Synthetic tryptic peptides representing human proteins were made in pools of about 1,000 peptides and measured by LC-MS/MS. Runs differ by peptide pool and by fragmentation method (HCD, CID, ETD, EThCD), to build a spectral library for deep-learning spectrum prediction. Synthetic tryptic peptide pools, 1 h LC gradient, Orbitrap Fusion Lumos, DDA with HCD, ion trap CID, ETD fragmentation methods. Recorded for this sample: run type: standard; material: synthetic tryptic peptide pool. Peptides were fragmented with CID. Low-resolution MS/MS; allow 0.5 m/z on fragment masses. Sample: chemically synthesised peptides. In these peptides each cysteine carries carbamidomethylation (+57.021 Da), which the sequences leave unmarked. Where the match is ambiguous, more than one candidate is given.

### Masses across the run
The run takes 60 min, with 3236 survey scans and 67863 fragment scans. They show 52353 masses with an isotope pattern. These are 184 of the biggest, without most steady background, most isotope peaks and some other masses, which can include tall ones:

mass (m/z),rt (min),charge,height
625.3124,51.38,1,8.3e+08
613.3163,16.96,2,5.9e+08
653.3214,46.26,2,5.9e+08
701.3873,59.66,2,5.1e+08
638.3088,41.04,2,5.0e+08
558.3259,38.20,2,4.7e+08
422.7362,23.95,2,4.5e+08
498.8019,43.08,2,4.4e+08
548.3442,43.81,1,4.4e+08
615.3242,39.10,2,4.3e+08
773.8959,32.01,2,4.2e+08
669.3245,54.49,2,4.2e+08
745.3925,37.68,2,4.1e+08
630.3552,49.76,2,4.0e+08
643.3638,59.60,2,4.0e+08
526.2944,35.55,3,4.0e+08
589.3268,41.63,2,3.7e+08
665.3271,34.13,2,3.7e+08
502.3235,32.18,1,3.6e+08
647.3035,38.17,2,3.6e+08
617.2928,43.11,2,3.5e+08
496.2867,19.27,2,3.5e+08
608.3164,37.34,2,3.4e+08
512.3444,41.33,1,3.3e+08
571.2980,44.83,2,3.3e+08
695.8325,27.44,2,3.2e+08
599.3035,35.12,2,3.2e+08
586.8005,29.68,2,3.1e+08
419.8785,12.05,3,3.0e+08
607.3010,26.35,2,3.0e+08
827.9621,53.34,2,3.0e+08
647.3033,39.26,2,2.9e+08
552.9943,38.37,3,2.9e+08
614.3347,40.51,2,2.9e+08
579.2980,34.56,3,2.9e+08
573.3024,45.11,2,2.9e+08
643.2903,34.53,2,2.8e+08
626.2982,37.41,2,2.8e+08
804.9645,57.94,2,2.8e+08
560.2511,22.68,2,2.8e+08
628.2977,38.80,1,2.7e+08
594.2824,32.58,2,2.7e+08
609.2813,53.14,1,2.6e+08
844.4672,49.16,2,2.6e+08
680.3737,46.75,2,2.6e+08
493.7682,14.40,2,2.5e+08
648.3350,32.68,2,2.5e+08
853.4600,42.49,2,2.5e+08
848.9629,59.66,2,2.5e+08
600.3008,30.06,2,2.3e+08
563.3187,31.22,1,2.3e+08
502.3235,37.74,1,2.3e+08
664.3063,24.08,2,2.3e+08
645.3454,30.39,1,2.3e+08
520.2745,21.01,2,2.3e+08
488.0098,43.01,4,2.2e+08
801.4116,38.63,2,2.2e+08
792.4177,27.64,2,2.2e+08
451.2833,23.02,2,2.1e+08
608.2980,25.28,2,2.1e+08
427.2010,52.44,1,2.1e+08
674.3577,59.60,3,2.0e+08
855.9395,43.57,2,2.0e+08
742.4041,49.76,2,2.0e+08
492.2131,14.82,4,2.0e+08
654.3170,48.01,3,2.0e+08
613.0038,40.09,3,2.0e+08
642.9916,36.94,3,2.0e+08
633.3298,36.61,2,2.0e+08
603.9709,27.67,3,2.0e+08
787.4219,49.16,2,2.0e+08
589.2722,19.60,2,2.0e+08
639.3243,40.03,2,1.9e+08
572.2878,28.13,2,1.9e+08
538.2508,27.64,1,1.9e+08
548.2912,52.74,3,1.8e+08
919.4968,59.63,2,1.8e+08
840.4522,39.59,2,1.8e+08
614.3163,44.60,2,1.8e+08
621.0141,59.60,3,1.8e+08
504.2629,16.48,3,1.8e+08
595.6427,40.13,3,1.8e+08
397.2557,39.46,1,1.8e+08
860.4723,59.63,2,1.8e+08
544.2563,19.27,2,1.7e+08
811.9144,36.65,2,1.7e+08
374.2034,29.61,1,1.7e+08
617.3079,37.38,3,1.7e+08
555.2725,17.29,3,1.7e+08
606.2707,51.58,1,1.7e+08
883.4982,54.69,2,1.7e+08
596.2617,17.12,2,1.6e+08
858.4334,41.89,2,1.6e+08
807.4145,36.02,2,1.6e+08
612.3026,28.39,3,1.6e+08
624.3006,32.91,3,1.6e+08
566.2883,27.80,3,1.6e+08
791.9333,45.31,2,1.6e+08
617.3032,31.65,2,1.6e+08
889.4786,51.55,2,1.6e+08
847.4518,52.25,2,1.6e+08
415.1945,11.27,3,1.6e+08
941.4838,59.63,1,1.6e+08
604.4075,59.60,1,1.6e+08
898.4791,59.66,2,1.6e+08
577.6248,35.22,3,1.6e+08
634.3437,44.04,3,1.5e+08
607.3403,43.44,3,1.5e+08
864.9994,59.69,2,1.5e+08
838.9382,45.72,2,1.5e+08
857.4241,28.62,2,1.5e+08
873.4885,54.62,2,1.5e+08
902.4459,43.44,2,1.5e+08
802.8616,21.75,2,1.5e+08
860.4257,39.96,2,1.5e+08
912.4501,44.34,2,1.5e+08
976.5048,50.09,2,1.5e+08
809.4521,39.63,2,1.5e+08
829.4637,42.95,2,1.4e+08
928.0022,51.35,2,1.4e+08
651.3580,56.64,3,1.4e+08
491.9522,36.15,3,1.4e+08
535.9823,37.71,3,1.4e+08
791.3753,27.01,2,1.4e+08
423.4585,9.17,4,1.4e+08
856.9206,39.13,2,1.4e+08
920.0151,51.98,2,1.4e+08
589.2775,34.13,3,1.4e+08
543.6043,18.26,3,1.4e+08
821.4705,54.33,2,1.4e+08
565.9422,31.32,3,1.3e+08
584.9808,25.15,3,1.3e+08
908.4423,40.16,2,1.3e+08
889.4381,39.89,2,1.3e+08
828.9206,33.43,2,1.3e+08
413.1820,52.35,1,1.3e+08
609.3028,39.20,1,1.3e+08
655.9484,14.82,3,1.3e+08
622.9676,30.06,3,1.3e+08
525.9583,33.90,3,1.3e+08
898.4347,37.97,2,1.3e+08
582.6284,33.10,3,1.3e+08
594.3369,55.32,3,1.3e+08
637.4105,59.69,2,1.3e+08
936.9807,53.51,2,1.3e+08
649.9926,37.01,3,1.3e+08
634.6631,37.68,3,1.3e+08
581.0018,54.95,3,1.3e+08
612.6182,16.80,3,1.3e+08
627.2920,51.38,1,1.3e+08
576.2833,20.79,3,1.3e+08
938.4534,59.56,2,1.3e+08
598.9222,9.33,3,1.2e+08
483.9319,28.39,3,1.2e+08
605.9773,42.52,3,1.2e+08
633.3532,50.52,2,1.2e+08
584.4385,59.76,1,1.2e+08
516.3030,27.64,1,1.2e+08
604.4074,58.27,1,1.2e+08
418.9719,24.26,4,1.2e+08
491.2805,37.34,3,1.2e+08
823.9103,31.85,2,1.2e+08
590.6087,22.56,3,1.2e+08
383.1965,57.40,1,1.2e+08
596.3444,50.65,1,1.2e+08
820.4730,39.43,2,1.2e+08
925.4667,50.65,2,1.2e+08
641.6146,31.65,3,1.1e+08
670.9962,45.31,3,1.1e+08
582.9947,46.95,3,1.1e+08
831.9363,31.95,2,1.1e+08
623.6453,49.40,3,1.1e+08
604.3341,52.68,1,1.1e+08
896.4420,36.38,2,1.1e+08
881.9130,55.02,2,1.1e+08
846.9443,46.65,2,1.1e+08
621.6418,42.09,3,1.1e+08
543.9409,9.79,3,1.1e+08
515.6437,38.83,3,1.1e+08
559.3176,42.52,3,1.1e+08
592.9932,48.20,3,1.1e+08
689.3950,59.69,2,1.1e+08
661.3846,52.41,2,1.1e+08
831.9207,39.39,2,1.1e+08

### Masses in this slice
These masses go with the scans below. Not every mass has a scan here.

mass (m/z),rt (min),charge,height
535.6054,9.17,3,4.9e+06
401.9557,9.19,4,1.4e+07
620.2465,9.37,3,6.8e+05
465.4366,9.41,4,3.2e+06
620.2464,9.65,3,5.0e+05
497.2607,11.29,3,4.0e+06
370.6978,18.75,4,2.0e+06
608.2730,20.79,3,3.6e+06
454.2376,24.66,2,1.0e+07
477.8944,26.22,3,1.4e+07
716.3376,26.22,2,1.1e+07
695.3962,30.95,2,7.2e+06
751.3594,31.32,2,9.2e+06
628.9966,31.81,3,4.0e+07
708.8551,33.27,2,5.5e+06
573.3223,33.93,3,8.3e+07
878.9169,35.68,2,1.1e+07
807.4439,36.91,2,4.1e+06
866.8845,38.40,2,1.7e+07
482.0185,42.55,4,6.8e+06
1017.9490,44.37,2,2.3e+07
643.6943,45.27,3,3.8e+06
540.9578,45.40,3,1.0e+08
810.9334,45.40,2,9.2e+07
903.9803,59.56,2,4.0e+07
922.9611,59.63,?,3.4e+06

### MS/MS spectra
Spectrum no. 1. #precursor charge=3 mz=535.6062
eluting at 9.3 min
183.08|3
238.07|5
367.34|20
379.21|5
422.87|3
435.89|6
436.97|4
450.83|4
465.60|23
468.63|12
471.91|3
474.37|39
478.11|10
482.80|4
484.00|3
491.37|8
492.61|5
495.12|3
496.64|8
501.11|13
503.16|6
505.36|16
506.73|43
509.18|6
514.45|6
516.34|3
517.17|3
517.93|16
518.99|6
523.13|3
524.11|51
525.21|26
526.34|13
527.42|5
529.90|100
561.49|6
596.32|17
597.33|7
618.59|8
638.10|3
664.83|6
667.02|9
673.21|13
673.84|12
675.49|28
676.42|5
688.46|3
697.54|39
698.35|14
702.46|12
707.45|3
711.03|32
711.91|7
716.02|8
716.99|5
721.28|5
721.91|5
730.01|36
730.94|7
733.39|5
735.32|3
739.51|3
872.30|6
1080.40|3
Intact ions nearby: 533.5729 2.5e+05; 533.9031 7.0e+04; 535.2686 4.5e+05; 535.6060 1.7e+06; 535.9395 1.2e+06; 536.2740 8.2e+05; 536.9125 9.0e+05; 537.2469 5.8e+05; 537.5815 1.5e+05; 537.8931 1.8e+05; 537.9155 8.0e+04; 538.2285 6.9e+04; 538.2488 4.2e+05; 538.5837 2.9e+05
Peak labels: 529.90 is p-H2O+++, 506.73 is y_14+++, 474.37 is y_13+++, 730.01 is b_14++, 711.03 is y_13++, 675.49 is y_12++, 367.34 is y_7++, 596.32 is y_6, 505.36 is b_9++, 673.21 is b_13++, 618.59 is y_11++, 597.33 is y_6 M+1, 435.89 is y_8++, 561.49 is y_10++, 872.30 is b_8, 238.07 is b_3-H2O, 733.39 is y_7, 1080.40 is b_10, 735.32 is b_7
Top candidate: SPANNHNHHAPPAIK (99%)

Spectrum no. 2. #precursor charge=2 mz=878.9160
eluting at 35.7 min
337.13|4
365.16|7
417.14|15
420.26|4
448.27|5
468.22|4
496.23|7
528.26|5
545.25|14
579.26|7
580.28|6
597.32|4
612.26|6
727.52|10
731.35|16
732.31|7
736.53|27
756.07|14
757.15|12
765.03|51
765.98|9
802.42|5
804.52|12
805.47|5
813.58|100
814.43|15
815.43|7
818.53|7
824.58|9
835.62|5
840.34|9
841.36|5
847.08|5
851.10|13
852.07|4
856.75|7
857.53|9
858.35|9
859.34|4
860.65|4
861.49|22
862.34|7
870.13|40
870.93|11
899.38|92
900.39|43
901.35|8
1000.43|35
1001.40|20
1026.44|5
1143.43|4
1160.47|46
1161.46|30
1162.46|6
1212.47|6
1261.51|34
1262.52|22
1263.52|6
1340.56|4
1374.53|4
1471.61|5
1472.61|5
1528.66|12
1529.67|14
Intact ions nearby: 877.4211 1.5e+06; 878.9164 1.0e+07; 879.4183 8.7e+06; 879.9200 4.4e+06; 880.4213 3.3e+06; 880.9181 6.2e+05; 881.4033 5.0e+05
Peak labels: 813.58 is y_15++, 899.38 is y_8, 765.03 is y_14++, 1160.47 is y_10, 900.39 is y_8 M+1, 870.13 is p-H2O++, 1000.43 is y_9, 1261.51 is y_11, 1161.46 is y_10 M+1, 736.53 is y_13++, 1262.52 is y_11 M+1, 1001.40 is y_9 M+1, 731.35 is y_6, 417.14 is y_4, 1529.67 is y_14 M+1, 545.25 is y_5, 1528.66 is y_14, 804.52 is y_15-H2O++, 727.52 is y_13-H2O++, 858.35 is b_8, 840.34 is b_8-H2O, 365.16 is b_4-H2O, 732.31 is y_6 M+1, 579.26 is b_6-H2O, 496.23 is b_5, 1212.47 is b_11, 1026.44 is b_10, 1472.61 is y_13 M+1, 1471.61 is y_13, 841.36 is b_8-H2O M+1, 802.42 is y_7, 528.26 is y_5-NH3, 1374.53 is y_12, 1143.43 is y_10-NH3, 597.32 is b_6, 1340.56 is b_12, 859.34 is b_8 M+1, 468.22 is a_5
Top candidate: MPGPLTCTPAWQGQGR (99%)

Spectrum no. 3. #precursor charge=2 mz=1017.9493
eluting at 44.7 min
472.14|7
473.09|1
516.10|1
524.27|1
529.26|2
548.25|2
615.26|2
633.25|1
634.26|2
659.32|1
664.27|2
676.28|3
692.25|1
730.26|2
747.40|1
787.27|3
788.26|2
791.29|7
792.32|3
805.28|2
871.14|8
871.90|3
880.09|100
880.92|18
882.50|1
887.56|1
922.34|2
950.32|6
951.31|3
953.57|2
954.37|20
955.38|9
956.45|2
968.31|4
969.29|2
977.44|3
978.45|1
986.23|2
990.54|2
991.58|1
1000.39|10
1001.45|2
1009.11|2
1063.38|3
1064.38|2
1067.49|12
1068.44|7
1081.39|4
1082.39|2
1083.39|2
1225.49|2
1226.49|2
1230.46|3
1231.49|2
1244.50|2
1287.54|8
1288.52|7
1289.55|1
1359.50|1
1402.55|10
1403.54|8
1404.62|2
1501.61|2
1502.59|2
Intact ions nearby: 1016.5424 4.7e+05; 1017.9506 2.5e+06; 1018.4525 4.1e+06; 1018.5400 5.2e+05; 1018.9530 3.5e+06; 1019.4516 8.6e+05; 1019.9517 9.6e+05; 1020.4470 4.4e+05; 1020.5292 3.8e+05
Peak labels: 880.09 is y_14++, 954.37 is y_7, 1067.49 is y_8, 1402.55 is y_11, 955.38 is y_7 M+1, 1287.54 is y_10, 1403.54 is y_11 M+1, 1068.44 is y_8 M+1, 1288.52 is y_10 M+1, 791.29 is y_6, 950.32 is b_8-H2O, 968.31 is b_8, 1081.39 is b_9, 676.28 is y_5, 787.27 is b_7-H2O, 1063.38 is b_9-H2O, 792.32 is y_6 M+1, 1230.46 is y_9, 1501.61 is y_12, 1226.49 is b_10-H2O, 1502.59 is y_12 M+1, 1082.39 is b_9 M+1, 805.28 is b_7, 548.25 is y_4, 1231.49 is y_9 M+1, 788.26 is b_7-H2O M+1, 1244.50 is b_10, 1064.38 is b_9-H2O M+1, 969.29 is b_8 M+1, 1359.50 is b_11
Top candidate: EFPCVDGYIYDQNTWK (99%)

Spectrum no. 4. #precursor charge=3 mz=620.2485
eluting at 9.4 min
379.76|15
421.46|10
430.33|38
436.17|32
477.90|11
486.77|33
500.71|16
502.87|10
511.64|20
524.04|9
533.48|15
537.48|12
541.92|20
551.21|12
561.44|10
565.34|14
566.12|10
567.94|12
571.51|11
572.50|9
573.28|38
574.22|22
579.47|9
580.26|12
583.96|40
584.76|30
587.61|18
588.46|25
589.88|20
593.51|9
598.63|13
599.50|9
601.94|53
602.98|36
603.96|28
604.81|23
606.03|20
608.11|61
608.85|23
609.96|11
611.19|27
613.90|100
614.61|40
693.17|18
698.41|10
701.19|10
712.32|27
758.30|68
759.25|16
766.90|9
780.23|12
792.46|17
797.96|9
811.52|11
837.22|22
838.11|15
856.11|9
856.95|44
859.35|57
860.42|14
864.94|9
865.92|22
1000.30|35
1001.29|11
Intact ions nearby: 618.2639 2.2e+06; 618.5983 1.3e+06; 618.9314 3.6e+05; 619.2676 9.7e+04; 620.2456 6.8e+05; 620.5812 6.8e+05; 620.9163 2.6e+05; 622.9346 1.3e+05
Peak labels: 758.30 is y_6, 859.35 is y_7, 856.95 is b_14++, 614.61 is p-H2O+++, 583.96 is y_10++, 430.33 is y_7++, 573.28 is y_4, 1000.30 is b_8, 436.17 is y_3, 712.32 is b_12++, 837.22 is b_7, 511.64 is y_8++, 693.17 is b_5, 792.46 is b_13++, 500.71 is b_8++, 759.25 is y_6 M+1, 379.76 is y_6++, 838.11 is b_7 M+1, 860.42 is y_7 M+1, 551.21 is b_9++, 780.23 is b_6, 1001.29 is b_8 M+1, 701.19 is y_5
Top candidate: SCRCESGYTGQHCEK (99%)

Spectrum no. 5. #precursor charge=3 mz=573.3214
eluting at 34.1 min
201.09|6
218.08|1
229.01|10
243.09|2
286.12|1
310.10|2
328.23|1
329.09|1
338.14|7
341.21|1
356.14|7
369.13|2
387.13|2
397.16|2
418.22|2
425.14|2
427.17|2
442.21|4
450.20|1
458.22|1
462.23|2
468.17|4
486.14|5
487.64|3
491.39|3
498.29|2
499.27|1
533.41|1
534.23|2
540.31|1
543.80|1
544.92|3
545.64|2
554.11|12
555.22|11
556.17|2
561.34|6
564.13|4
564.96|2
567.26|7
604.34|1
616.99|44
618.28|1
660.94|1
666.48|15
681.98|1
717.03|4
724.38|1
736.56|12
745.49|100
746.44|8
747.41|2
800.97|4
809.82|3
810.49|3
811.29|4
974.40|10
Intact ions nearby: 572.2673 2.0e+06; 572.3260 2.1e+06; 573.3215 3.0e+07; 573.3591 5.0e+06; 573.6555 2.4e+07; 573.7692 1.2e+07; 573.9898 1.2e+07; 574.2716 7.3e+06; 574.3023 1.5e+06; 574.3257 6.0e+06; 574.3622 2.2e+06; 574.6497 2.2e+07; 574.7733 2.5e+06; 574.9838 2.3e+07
Peak labels: 745.49 is y_14++, 616.99 is y_11++, 666.48 is y_12++, 736.56 is y_14-H2O++, 554.11 is b_11++, 229.01 is b_2, 201.09 is a_2, 486.14 is b_5, 468.17 is b_5-H2O, 717.03 is y_13++, 544.92 is b_11-H2O++, 462.23 is y_8++, 387.13 is b_4, 369.13 is b_4-H2O
Top candidate: VEGTVPPDVLVIHQSK (99%)

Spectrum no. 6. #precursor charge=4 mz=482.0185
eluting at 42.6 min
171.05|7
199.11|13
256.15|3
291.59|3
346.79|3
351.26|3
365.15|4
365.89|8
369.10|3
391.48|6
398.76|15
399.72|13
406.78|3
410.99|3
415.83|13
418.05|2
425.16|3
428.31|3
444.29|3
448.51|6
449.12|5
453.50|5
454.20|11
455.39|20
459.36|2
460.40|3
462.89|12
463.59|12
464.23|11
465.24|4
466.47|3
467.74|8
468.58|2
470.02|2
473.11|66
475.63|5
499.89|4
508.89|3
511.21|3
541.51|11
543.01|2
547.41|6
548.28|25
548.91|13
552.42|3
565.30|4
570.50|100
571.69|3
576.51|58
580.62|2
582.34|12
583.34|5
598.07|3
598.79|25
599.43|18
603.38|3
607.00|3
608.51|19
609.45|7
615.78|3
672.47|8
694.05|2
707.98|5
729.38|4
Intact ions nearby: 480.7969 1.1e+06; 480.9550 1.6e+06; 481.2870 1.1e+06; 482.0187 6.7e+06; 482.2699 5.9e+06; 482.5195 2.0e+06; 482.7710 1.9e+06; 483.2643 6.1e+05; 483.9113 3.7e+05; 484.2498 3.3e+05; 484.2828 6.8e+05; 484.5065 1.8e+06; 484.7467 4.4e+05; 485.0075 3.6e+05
Peak labels: 570.50 is y_14-H2O+++, 576.51 is y_14+++, 548.28 is y_8++, 598.79 is y_9++, 455.39 is y_7++, 398.76 is y_6++, 199.11 is b_2, 415.83 is b_8++, 582.34 is b_6, 672.47 is y_10++, 583.34 is b_6 M+1, 511.21 is b_5
Top candidate: VVSPQAFTWLSQLRHR (99%)

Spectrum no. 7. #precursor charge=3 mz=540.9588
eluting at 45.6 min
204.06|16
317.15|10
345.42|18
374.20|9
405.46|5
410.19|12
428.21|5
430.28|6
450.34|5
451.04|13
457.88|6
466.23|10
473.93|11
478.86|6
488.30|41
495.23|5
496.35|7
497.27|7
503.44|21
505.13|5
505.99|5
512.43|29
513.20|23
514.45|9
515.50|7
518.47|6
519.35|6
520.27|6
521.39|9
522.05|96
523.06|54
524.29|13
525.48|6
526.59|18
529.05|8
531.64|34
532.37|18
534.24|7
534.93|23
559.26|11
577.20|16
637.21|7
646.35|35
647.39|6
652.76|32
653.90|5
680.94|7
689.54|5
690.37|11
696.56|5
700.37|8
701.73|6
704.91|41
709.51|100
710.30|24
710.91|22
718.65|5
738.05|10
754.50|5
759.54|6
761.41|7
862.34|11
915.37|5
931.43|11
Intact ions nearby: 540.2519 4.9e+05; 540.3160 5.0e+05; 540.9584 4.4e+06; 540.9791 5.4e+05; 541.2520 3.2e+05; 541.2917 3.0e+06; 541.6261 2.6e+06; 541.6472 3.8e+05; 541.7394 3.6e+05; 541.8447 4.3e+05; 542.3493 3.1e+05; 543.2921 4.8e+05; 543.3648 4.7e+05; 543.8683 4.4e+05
Peak labels: 709.51 is b_14++, 488.30 is b_10++, 704.91 is y_14-H2O++, 646.35 is y_6, 531.64 is b_11++, 652.76 is b_13++, 534.93 is p-H2O+++, 577.20 is b_6, 204.06 is y_2, 559.26 is y_5, 690.37 is b_7, 931.43 is y_9, 862.34 is b_9, 317.15 is y_3, 738.05 is b_15++, 466.23 is y_9++, 374.20 is b_8++, 430.28 is y_4, 520.27 is b_5, 759.54 is y_7, 647.39 is y_6 M+1
Top candidate: HGPEVGLGDLSEIIGK (99%)

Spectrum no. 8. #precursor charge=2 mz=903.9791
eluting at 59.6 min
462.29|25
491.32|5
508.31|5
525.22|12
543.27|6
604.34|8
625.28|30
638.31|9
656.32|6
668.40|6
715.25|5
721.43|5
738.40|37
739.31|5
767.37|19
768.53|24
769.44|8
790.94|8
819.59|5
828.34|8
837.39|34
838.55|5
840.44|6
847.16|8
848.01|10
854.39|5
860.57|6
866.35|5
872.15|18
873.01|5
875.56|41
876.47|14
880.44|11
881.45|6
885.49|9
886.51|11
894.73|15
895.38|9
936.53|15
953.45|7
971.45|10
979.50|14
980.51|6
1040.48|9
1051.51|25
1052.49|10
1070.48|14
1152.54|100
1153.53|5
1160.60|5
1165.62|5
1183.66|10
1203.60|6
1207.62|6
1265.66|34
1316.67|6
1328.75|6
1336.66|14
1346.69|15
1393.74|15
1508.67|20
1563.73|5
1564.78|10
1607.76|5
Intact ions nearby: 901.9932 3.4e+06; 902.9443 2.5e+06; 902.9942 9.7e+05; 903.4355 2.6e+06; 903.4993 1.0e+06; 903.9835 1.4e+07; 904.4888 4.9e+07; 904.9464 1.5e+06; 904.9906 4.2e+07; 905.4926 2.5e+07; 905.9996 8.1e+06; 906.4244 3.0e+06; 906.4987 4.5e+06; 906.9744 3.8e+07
Peak labels: 767.37 is y_7, 894.73 is p-H2O++, 979.50 is y_9, 1336.66 is y_12, 880.44 is y_8, 1564.78 is y_14, 1040.48 is b_9, 604.34 is y_6, 828.34 is b_7, 847.16 is y_15++, 980.51 is y_9 M+1, 881.45 is y_8 M+1, 1316.67 is b_11, 1203.60 is b_10, 1207.62 is y_11, 491.32 is y_5, 715.25 is b_6
Top candidate: NQEVEDIVIYLSSLGK (90%)

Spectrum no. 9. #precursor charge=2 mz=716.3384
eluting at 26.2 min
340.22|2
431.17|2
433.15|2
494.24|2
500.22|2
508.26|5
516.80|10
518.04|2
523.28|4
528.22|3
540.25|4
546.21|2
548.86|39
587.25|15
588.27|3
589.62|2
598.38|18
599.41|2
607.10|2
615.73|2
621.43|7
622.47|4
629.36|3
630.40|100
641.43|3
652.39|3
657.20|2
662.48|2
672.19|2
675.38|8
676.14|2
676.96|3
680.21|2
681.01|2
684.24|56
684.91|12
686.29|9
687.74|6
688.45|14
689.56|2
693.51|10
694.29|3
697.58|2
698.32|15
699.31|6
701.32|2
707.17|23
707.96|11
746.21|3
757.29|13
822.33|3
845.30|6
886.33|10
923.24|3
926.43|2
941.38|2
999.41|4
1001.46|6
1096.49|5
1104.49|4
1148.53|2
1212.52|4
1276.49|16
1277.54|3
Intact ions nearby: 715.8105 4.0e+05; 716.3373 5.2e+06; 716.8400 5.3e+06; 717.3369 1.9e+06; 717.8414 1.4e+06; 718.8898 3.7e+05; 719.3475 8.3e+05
Peak labels: 630.40 is y_10++, 548.86 is y_9++, 707.17 is p-H2O++, 1276.49 is b_11, 587.25 is y_4, 757.29 is y_6, 886.33 is y_7, 686.29 is y_5, 845.30 is b_8, 1001.46 is b_9, 687.74 is y_11++, 1096.49 is y_9, 999.41 is y_8, 746.21 is b_7, 1277.54 is b_11 M+1, 528.22 is b_5-H2O, 588.27 is y_4 M+1, 431.17 is y_3, 433.15 is b_4, 1148.53 is b_10, 546.21 is b_5, 657.20 is b_6-H2O
Top candidate: GDYPLEAVRM[Oxidation]QH (99%)

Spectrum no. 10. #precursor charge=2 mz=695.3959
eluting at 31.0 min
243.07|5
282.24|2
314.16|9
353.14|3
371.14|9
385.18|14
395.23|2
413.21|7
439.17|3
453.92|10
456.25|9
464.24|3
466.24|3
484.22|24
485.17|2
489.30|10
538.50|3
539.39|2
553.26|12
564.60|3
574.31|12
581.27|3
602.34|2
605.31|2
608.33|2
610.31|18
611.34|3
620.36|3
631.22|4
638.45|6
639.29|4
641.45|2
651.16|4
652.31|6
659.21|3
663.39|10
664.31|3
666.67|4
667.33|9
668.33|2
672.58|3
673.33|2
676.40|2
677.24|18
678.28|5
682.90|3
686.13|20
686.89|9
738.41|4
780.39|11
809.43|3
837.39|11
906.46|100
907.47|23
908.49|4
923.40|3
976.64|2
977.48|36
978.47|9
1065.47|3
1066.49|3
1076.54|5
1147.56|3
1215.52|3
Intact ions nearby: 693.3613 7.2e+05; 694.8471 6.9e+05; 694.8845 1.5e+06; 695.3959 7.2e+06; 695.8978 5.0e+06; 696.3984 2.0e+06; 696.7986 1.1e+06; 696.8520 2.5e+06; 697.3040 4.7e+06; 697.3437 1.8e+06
Peak labels: 906.46 is y_9, 977.48 is y_10, 484.22 is b_5, 907.47 is y_9 M+1, 686.13 is p-H2O++, 610.31 is y_6, 385.18 is a_4, 574.31 is y_12++, 553.26 is y_5, 837.39 is b_9, 780.39 is b_8, 489.30 is y_10++, 453.92 is y_9++, 978.47 is y_10 M+1, 314.16 is b_3, 456.25 is y_4, 413.21 is b_4, 652.31 is b_7, 1076.54 is y_11, 243.07 is b_2, 738.41 is y_7, 1215.52 is b_13, 466.24 is b_5-H2O, 581.27 is b_6, 611.34 is y_6 M+1, 1147.56 is y_12, 439.17 is y_4-NH3, 485.17 is b_5 M+1, 395.23 is b_4-H2O
Top candidate: IEAVAPAQGPPALR (99%)

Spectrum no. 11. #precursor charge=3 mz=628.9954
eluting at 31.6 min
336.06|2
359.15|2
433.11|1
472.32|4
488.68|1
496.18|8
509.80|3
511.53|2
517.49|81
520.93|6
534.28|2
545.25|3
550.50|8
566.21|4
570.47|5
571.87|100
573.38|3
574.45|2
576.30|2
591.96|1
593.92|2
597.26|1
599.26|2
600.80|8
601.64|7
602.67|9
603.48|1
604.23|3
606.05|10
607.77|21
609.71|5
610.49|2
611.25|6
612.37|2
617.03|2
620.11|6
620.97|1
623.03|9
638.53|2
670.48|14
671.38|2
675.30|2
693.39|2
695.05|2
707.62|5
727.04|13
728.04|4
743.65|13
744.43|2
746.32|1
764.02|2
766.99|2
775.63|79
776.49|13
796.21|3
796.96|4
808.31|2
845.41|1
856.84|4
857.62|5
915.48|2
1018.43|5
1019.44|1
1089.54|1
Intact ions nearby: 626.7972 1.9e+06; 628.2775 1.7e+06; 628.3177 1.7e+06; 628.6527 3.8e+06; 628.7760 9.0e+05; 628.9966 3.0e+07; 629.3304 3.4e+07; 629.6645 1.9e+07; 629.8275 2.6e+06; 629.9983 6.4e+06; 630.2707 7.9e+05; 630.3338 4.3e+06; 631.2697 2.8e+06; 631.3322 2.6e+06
Peak labels: 571.87 is y_14+++, 517.49 is y_13+++, 775.63 is y_13++, 670.48 is y_11++, 727.04 is y_12++, 606.05 is y_10++, 623.03 is p-H2O+++, 520.93 is y_8++, 570.47 is y_9++, 707.62 is b_12++, 472.32 is y_4, 336.06 is b_3
Top candidate: GDYPLEAVRM[Oxidation]QHLIAR (99%)

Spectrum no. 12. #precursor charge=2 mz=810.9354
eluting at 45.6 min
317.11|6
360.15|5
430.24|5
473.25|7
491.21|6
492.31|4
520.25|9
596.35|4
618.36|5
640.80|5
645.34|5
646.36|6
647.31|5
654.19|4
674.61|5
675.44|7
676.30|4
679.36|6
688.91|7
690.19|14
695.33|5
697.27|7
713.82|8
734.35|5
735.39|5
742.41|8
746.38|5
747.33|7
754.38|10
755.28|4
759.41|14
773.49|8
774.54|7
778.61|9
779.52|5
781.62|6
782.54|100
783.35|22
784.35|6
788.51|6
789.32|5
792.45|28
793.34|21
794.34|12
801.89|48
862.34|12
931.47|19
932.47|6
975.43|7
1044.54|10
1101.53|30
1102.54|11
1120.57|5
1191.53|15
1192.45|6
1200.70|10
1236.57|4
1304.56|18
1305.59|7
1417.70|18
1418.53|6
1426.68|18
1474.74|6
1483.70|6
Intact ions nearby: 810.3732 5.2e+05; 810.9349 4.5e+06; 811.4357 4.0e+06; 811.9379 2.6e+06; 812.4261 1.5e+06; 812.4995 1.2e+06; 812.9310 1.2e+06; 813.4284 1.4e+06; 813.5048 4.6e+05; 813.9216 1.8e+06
Same neutral mass as scan 7, at another charge and at about the same time. Recurring here: that scan's b_5, b_7, b_9, y_3, y_4, y_6, y_7 and y_9.
Peak labels: 801.89 is p-H2O++, 1101.53 is y_11, 931.47 is y_9, 1426.68 is y_14, 1417.70 is b_14, 1304.56 is b_13, 1191.53 is b_12, 690.19 is b_7, 759.41 is y_7, 862.34 is b_9, 1102.54 is y_11 M+1, 1200.70 is y_12, 1044.54 is y_10, 520.25 is b_5, 742.41 is y_7-NH3 or y_15++, 713.82 is y_14++, 1305.59 is b_13 M+1, 975.43 is b_10, 747.33 is b_8, 1192.45 is b_12 M+1, 932.47 is y_9 M+1, 317.11 is y_3, 1483.70 is y_15, 646.36 is y_6, 1474.74 is b_15, 1418.53 is b_14 M+1, 430.24 is y_4
Top candidate: HGPEVGLGDLSEIIGK (99%)

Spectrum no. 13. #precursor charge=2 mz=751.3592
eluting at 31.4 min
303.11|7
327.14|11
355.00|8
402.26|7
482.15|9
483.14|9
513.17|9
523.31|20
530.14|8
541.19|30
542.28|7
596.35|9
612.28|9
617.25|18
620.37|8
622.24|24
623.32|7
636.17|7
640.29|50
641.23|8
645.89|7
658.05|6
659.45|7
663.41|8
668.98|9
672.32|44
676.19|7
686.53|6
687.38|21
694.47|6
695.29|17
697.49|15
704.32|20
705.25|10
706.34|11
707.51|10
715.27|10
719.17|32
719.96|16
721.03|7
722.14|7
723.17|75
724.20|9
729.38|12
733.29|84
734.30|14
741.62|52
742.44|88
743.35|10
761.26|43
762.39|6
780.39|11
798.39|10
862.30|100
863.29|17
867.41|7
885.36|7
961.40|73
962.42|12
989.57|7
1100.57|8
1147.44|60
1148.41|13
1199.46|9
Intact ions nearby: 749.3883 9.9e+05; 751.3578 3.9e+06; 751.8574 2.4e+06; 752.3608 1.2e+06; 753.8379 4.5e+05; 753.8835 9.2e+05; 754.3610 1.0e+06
Peak labels: 862.30 is y_8, 742.44 is p-H2O++, 961.40 is y_9, 1147.44 is y_10, 640.29 is b_6, 672.32 is y_12++, 761.26 is y_7, 541.19 is b_5, 622.24 is b_6-H2O, 704.32 is y_6, 523.31 is b_5-H2O, 617.25 is y_5, 863.29 is y_8 M+1, 1148.41 is y_10 M+1, 962.42 is y_9 M+1, 780.39 is b_8-H2O, 327.14 is a_4, 705.25 is y_6 M+1, 798.39 is b_8, 668.98 is b_13++, 513.17 is y_4-NH3 or a_5, 1199.46 is b_12, 612.28 is a_6, 530.14 is y_4, 1100.57 is b_11, 663.41 is y_12-H2O++, 355.00 is b_4, 641.23 is b_6 M+1, 867.41 is b_9-H2O, 542.28 is b_5 M+1, 402.26 is y_3, 623.32 is b_6-H2O M+1, 885.36 is b_9, 303.11 is y_2, 762.39 is y_7 M+1
Top candidate: TGPVWVTGSSQVHM[Oxidation] (99%)

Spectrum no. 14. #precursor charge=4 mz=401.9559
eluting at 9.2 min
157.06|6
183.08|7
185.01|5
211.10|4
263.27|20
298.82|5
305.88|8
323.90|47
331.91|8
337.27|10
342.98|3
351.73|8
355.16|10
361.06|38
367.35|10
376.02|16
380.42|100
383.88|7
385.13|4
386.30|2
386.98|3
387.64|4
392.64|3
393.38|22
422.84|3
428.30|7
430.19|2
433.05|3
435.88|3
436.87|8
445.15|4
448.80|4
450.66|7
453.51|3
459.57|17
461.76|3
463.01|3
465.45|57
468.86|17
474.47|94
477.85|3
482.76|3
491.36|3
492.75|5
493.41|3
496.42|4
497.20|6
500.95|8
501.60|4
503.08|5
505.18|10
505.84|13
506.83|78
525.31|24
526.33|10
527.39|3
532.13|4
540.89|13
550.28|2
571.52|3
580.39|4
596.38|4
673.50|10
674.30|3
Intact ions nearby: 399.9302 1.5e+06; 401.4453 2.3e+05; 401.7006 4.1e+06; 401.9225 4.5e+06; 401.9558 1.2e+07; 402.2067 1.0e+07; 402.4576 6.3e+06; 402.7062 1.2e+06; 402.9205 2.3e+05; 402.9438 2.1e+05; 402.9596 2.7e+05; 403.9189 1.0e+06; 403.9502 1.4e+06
Same neutral mass as scan 1, in a different charge state and at about the same time. Shared peaks include scan 1's b_9++, b_13++, y_6, y_7++, y_13+++ and y_14+++.
Peak labels: 474.47 is y_13+++, 506.83 is y_14+++, 361.06 is b_10+++, 525.31 is y_5, 393.38 is b_11+++, 263.27 is y_5++, 540.89 is b_10++, 367.35 is y_7++, 337.27 is b_9+++, 526.33 is y_5 M+1, 673.50 is b_13++, 505.18 is b_9++, 428.30 is y_4, 185.01 is b_2, 596.38 is y_6
Top candidate: SPANNHNHHAPPAIK (99%)

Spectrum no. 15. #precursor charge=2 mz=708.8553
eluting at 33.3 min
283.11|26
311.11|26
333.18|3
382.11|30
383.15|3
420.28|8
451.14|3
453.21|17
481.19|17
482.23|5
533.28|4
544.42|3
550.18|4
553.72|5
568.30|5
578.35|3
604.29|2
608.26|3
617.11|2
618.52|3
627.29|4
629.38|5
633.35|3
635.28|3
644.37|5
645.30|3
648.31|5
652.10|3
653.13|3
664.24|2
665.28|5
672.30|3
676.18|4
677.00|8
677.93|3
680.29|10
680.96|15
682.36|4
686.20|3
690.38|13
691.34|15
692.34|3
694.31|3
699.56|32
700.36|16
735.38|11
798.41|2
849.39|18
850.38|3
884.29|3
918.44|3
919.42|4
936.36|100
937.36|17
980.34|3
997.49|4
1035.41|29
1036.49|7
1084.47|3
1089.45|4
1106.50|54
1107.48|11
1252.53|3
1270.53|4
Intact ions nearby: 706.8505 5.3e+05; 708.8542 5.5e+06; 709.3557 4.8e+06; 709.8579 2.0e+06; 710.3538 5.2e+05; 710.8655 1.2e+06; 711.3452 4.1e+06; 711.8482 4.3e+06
Peak labels: 936.36 is y_9, 1106.50 is y_11, 699.56 is p-H2O++, 382.11 is b_3, 1035.41 is y_10, 283.11 is a_2, 311.11 is b_2, 849.39 is y_8, 453.21 is a_4, 937.36 is y_9 M+1, 481.19 is b_4, 1107.48 is y_11 M+1, 735.38 is y_7, 420.28 is y_4, 1036.49 is y_10 M+1, 648.31 is y_6, 553.72 is y_11++, 568.30 is b_5, 665.28 is b_6-NH3, 482.23 is b_4 M+1, 682.36 is b_6, 997.49 is b_9, 533.28 is y_5, 919.42 is y_9-NH3, 550.18 is b_5-H2O, 627.29 is y_12++, 1270.53 is b_12, 1089.45 is y_11-NH3, 333.18 is y_3, 850.38 is y_8 M+1, 383.15 is b_3 M+1, 1252.53 is b_12-H2O, 1084.47 is b_10, 918.44 is y_9-H2O, 884.29 is b_8, 980.34 is b_9-NH3, 664.24 is b_6-H2O
Top candidate: YFAVSNSDLSSVK (99%)

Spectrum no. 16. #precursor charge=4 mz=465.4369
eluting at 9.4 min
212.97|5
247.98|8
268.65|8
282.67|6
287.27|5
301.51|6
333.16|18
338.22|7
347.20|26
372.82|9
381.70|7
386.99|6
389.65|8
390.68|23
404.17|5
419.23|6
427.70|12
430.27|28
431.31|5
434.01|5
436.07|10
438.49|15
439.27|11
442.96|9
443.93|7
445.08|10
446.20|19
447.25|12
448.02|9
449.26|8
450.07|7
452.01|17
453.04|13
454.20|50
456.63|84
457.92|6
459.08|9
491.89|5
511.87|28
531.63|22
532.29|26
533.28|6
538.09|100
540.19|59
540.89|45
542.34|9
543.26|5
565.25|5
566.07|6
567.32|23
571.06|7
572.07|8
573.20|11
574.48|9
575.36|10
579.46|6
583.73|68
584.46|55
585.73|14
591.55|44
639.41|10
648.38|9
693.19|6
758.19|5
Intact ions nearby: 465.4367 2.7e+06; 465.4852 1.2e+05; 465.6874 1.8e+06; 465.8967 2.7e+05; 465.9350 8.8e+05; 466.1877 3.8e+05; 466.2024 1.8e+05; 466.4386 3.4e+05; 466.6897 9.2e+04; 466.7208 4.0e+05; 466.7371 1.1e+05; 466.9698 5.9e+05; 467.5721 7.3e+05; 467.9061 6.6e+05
The same neutral mass as scan 4, in a different charge state and at about the same time. The peaks in common include scan 4's b_5, y_3, y_4, y_6, y_7++, y_8++ and y_10++.
Peak labels: 538.09 is y_13+++, 583.73 is y_10++, 540.19 is y_9++, 591.55 is y_14+++, 430.27 is y_7++, 511.87 is y_8++, 347.20 is b_5++, 390.68 is b_6++, 573.20 is y_4, 436.07 is y_3, 648.38 is y_11++, 542.34 is b_9-H2O++, 247.98 is b_2, 693.19 is b_5, 758.19 is y_6, 404.17 is b_3
Top candidate: SCRCESGYTGQHCEK (99%)

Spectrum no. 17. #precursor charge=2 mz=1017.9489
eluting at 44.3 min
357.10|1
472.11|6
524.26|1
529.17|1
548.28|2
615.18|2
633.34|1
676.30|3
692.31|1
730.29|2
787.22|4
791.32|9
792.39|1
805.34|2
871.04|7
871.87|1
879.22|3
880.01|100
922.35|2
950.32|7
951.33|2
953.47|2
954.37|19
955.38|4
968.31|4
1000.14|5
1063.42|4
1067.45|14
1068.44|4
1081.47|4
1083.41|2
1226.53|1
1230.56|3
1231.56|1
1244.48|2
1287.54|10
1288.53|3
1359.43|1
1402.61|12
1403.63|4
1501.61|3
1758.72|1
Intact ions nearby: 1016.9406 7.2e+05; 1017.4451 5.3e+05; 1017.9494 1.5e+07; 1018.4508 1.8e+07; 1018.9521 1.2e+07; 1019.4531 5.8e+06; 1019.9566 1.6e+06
Same precursor as scan 3 and at about the same time. The peaks in common include scan 3's y_6, y_7, y_8, y_9, y_10, y_11, y_12 and y_14++.
Peak labels: 880.01 is y_14++, 954.37 is y_7, 1067.45 is y_8, 1402.61 is y_11, 1287.54 is y_10, 791.32 is y_6, 871.04 is y_14-H2O++, 950.32 is b_8-H2O, 1063.42 is b_9-H2O, 1081.47 is b_9, 955.38 is y_7 M+1, 787.22 is b_7-H2O, 968.31 is b_8, 1068.44 is y_8 M+1, 1403.63 is y_11 M+1, 676.30 is y_5, 1288.53 is y_10 M+1, 1230.56 is y_9, 1501.61 is y_12, 1244.48 is b_10, 805.34 is b_7, 615.18 is b_5-H2O, 548.28 is y_4, 730.29 is b_6-H2O, 1226.53 is b_10-H2O, 1359.43 is b_11, 792.39 is y_6 M+1, 1231.56 is y_9 M+1
Top candidate: EFPCVDGYIYDQNTWK (99%)

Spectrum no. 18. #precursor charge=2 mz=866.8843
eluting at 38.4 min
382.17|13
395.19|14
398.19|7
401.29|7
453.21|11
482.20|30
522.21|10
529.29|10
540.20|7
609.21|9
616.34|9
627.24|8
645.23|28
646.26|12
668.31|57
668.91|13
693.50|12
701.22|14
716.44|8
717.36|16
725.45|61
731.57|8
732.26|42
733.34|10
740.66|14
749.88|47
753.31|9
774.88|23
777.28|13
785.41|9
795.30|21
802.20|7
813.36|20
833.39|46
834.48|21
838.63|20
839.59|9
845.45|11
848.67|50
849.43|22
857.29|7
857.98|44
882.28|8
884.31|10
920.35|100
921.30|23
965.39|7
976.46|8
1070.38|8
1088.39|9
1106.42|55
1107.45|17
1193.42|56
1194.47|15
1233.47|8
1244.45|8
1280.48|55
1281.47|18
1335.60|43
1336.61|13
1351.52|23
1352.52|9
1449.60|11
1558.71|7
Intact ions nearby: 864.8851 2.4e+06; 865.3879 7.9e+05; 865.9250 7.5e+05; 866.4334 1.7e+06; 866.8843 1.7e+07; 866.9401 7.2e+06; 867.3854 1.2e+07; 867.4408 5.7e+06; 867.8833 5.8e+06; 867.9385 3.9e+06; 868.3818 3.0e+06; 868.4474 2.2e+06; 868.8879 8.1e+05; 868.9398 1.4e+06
Peak labels: 920.35 is y_8, 1193.42 is y_10, 1280.48 is y_11, 1106.42 is y_9, 749.88 is y_13++, 833.39 is y_7, 857.98 is p-H2O++, 732.26 is y_6, 482.20 is y_4, 645.23 is y_5, 921.30 is y_8 M+1, 1351.52 is y_12, 795.30 is b_7-H2O, 834.48 is y_7 M+1, 813.36 is b_7, 1281.47 is y_11 M+1, 1107.45 is y_9 M+1, 1194.47 is y_10 M+1, 395.19 is y_3, 382.17 is b_3, 646.26 is y_5 M+1, 453.21 is b_4, 522.21 is b_5-H2O, 733.34 is y_6 M+1, 1088.39 is b_10, 1352.52 is y_12 M+1, 609.21 is b_6-H2O, 785.41 is y_14++, 1070.38 is b_10-H2O, 1233.47 is b_11-H2O, 882.28 is b_8-H2O, 540.20 is b_5, 1558.71 is b_14
Top candidate: YAFASSWSTSYSGYR (99%)

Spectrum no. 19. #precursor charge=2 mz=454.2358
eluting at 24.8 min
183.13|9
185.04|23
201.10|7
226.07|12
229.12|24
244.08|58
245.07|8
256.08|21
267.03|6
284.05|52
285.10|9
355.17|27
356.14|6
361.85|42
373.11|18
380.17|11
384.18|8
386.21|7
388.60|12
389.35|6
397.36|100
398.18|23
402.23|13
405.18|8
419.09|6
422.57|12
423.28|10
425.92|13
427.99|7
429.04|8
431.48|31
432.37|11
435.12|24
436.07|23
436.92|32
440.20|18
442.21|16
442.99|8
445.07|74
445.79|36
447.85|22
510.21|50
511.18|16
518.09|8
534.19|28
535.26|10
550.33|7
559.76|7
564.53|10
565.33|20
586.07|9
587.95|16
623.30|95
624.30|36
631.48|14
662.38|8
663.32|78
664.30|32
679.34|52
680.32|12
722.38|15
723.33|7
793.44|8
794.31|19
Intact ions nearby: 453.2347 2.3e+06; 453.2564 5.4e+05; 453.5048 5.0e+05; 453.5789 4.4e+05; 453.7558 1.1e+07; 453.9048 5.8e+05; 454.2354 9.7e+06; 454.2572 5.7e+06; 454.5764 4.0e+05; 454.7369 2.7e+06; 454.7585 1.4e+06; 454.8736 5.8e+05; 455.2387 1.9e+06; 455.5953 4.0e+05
Peak labels: nothing assigned
Top candidate: none found

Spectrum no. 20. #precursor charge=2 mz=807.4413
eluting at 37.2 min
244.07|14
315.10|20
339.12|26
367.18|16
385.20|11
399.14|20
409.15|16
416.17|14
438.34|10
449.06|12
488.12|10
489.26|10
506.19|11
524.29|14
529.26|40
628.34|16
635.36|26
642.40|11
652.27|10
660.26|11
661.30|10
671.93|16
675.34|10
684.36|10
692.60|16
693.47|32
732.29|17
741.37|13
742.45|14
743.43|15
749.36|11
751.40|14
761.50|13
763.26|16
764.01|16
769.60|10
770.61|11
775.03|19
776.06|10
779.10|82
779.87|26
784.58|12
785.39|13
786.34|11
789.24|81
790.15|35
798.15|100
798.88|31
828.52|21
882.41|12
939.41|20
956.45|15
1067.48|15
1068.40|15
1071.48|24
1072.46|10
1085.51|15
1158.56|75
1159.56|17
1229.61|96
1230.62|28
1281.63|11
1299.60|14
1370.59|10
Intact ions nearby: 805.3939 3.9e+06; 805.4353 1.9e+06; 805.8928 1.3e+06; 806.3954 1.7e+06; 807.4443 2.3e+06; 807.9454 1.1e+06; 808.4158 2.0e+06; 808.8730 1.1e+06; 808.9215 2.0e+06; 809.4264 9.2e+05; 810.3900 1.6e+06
Peak labels: 798.15 is p-H2O++, 1229.61 is y_12, 1158.56 is y_11, 529.26 is y_5, 693.47 is y_14++, 1230.62 is y_12 M+1, 1071.48 is y_10, 828.52 is y_8, 399.14 is y_4-NH3, 315.10 is y_3, 1159.56 is y_11 M+1, 628.34 is y_6, 367.18 is b_4-H2O, 956.45 is y_9, 1067.48 is b_11-H2O, 1085.51 is b_11, 244.07 is y_2, 416.17 is y_4, 1299.60 is b_13, 741.37 is y_7, 1281.63 is b_13-H2O, 385.20 is b_4, 1370.59 is b_14, 1072.46 is y_10 M+1
Top candidate: EVGVASDQSLVLTAPK (99%)

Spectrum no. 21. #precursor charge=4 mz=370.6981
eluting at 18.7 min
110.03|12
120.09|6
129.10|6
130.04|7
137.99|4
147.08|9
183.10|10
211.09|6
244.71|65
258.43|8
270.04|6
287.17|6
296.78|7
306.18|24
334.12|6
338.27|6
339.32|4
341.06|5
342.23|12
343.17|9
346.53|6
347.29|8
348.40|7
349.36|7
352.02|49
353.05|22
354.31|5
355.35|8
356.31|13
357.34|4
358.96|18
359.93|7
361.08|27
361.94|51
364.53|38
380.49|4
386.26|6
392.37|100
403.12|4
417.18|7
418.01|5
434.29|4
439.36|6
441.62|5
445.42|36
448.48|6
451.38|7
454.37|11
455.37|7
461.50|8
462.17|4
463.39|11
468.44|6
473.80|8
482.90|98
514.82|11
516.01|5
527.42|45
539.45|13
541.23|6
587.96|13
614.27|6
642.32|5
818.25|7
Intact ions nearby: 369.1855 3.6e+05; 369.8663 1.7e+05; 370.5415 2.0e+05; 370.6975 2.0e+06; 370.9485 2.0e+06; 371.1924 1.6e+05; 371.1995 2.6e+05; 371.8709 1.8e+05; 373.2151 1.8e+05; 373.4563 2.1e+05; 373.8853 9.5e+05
Peak labels: 392.37 is y_11+++, 482.90 is y_9++, 352.02 is y_6++ or b_7-H2O++, 445.42 is b_13+++ or y_8-H2O++, 361.08 is b_7++, 306.18 is b_3, 358.96 is y_3, 539.45 is y_10++, 587.96 is y_11++, 110.03 is H immonium, 342.23 is y_3-NH3, 454.37 is y_8++, 147.08 is y_1, 473.80 is y_9-H2O++, 120.09 is F immonium, 129.10 is y_1-H2O, 403.12 is b_4
Top candidate: PAHPLGFGSRTPDK (99%)

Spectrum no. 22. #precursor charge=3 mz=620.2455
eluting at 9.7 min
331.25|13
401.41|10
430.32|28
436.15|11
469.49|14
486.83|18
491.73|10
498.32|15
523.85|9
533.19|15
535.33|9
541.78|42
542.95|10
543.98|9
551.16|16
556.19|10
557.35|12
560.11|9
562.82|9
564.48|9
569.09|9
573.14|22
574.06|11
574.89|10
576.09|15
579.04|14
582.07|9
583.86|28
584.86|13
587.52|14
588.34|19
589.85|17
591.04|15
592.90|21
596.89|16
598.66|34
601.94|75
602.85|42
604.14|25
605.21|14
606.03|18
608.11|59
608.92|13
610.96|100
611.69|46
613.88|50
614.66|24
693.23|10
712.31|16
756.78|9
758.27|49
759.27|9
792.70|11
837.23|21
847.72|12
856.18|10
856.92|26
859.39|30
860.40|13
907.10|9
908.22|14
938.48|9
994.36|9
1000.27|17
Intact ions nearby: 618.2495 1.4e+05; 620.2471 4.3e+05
The same neutral mass as scan 16, at another charge and at about the same time. Shared peaks include scan 16's b_5, y_3, y_4, y_6, y_7++ and y_10++.
Peak labels: 758.27 is y_6, 859.39 is y_7, 430.32 is y_7++, 583.86 is y_10++, 856.92 is b_14++, 573.14 is y_4, 837.23 is b_7, 1000.27 is b_8, 551.16 is b_9++, 712.31 is b_12++, 860.40 is y_7 M+1, 574.06 is y_4 M+1, 436.15 is y_3, 556.19 is y_4-NH3, 693.23 is b_5, 759.27 is y_6 M+1
Top candidate: SCRCESGYTGQHCEK (99%)

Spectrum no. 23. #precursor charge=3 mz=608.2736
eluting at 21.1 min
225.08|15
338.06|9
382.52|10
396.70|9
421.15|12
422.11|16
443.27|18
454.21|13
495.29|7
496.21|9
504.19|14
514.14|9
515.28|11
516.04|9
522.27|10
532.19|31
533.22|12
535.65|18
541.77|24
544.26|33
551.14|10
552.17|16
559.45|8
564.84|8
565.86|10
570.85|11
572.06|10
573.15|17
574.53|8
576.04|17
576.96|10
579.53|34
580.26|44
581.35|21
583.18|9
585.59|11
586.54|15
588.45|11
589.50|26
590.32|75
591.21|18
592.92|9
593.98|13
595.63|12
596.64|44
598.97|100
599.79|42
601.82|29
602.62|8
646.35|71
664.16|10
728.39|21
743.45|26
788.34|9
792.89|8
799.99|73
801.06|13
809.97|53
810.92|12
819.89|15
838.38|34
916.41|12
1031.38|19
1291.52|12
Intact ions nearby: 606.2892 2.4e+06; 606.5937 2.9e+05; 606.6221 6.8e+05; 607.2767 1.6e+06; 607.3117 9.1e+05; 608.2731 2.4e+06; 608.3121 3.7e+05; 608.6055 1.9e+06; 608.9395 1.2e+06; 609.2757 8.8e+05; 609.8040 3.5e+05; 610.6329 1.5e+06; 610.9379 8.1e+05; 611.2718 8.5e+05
Peak labels: 799.99 is y_13++, 646.35 is y_10++, 809.97 is b_13++, 838.38 is b_14++, 579.53 is y_14+++, 532.19 is b_5, 743.45 is y_12++, 728.39 is b_12++, 225.08 is b_2, 1291.52 is y_10, 533.22 is b_5 M+1, 664.16 is b_11++, 338.06 is b_3, 788.34 is y_6, 496.21 is y_12+++, 559.45 is b_14+++
Top candidate: SHLGHKPYDYQEYGE (98%)

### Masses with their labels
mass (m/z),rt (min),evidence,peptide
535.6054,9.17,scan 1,SPANNHNHHAPPAIK
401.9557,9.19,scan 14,SPANNHNHHAPPAIK
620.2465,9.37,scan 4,SCRCESGYTGQHCEK
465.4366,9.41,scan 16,SCRCESGYTGQHCEK
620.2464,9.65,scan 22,SCRCESGYTGQHCEK
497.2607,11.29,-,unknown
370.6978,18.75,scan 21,PAHPLGFGSRTPDK
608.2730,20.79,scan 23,SHLGHKPYDYQEYGE
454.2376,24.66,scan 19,unknown
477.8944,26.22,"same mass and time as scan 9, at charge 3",GDYPLEAVRM[Oxidation]QH
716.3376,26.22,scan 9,GDYPLEAVRM[Oxidation]QH
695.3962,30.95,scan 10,IEAVAPAQGPPALR
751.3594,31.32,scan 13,TGPVWVTGSSQVHM[Oxidation]
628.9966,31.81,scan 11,GDYPLEAVRM[Oxidation]QHLIAR
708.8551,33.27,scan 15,YFAVSNSDLSSVK
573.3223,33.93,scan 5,VEGTVPPDVLVIHQSK
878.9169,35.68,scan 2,MPGPLTCTPAWQGQGR
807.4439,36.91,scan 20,EVGVASDQSLVLTAPK
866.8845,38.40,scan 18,YAFASSWSTSYSGYR
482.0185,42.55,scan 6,VVSPQAFTWLSQLRHR
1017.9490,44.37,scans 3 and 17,EFPCVDGYIYDQNTWK
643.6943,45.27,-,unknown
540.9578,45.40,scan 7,HGPEVGLGDLSEIIGK
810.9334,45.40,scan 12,HGPEVGLGDLSEIIGK
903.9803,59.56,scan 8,NQEVEDIVIYLSSLGK
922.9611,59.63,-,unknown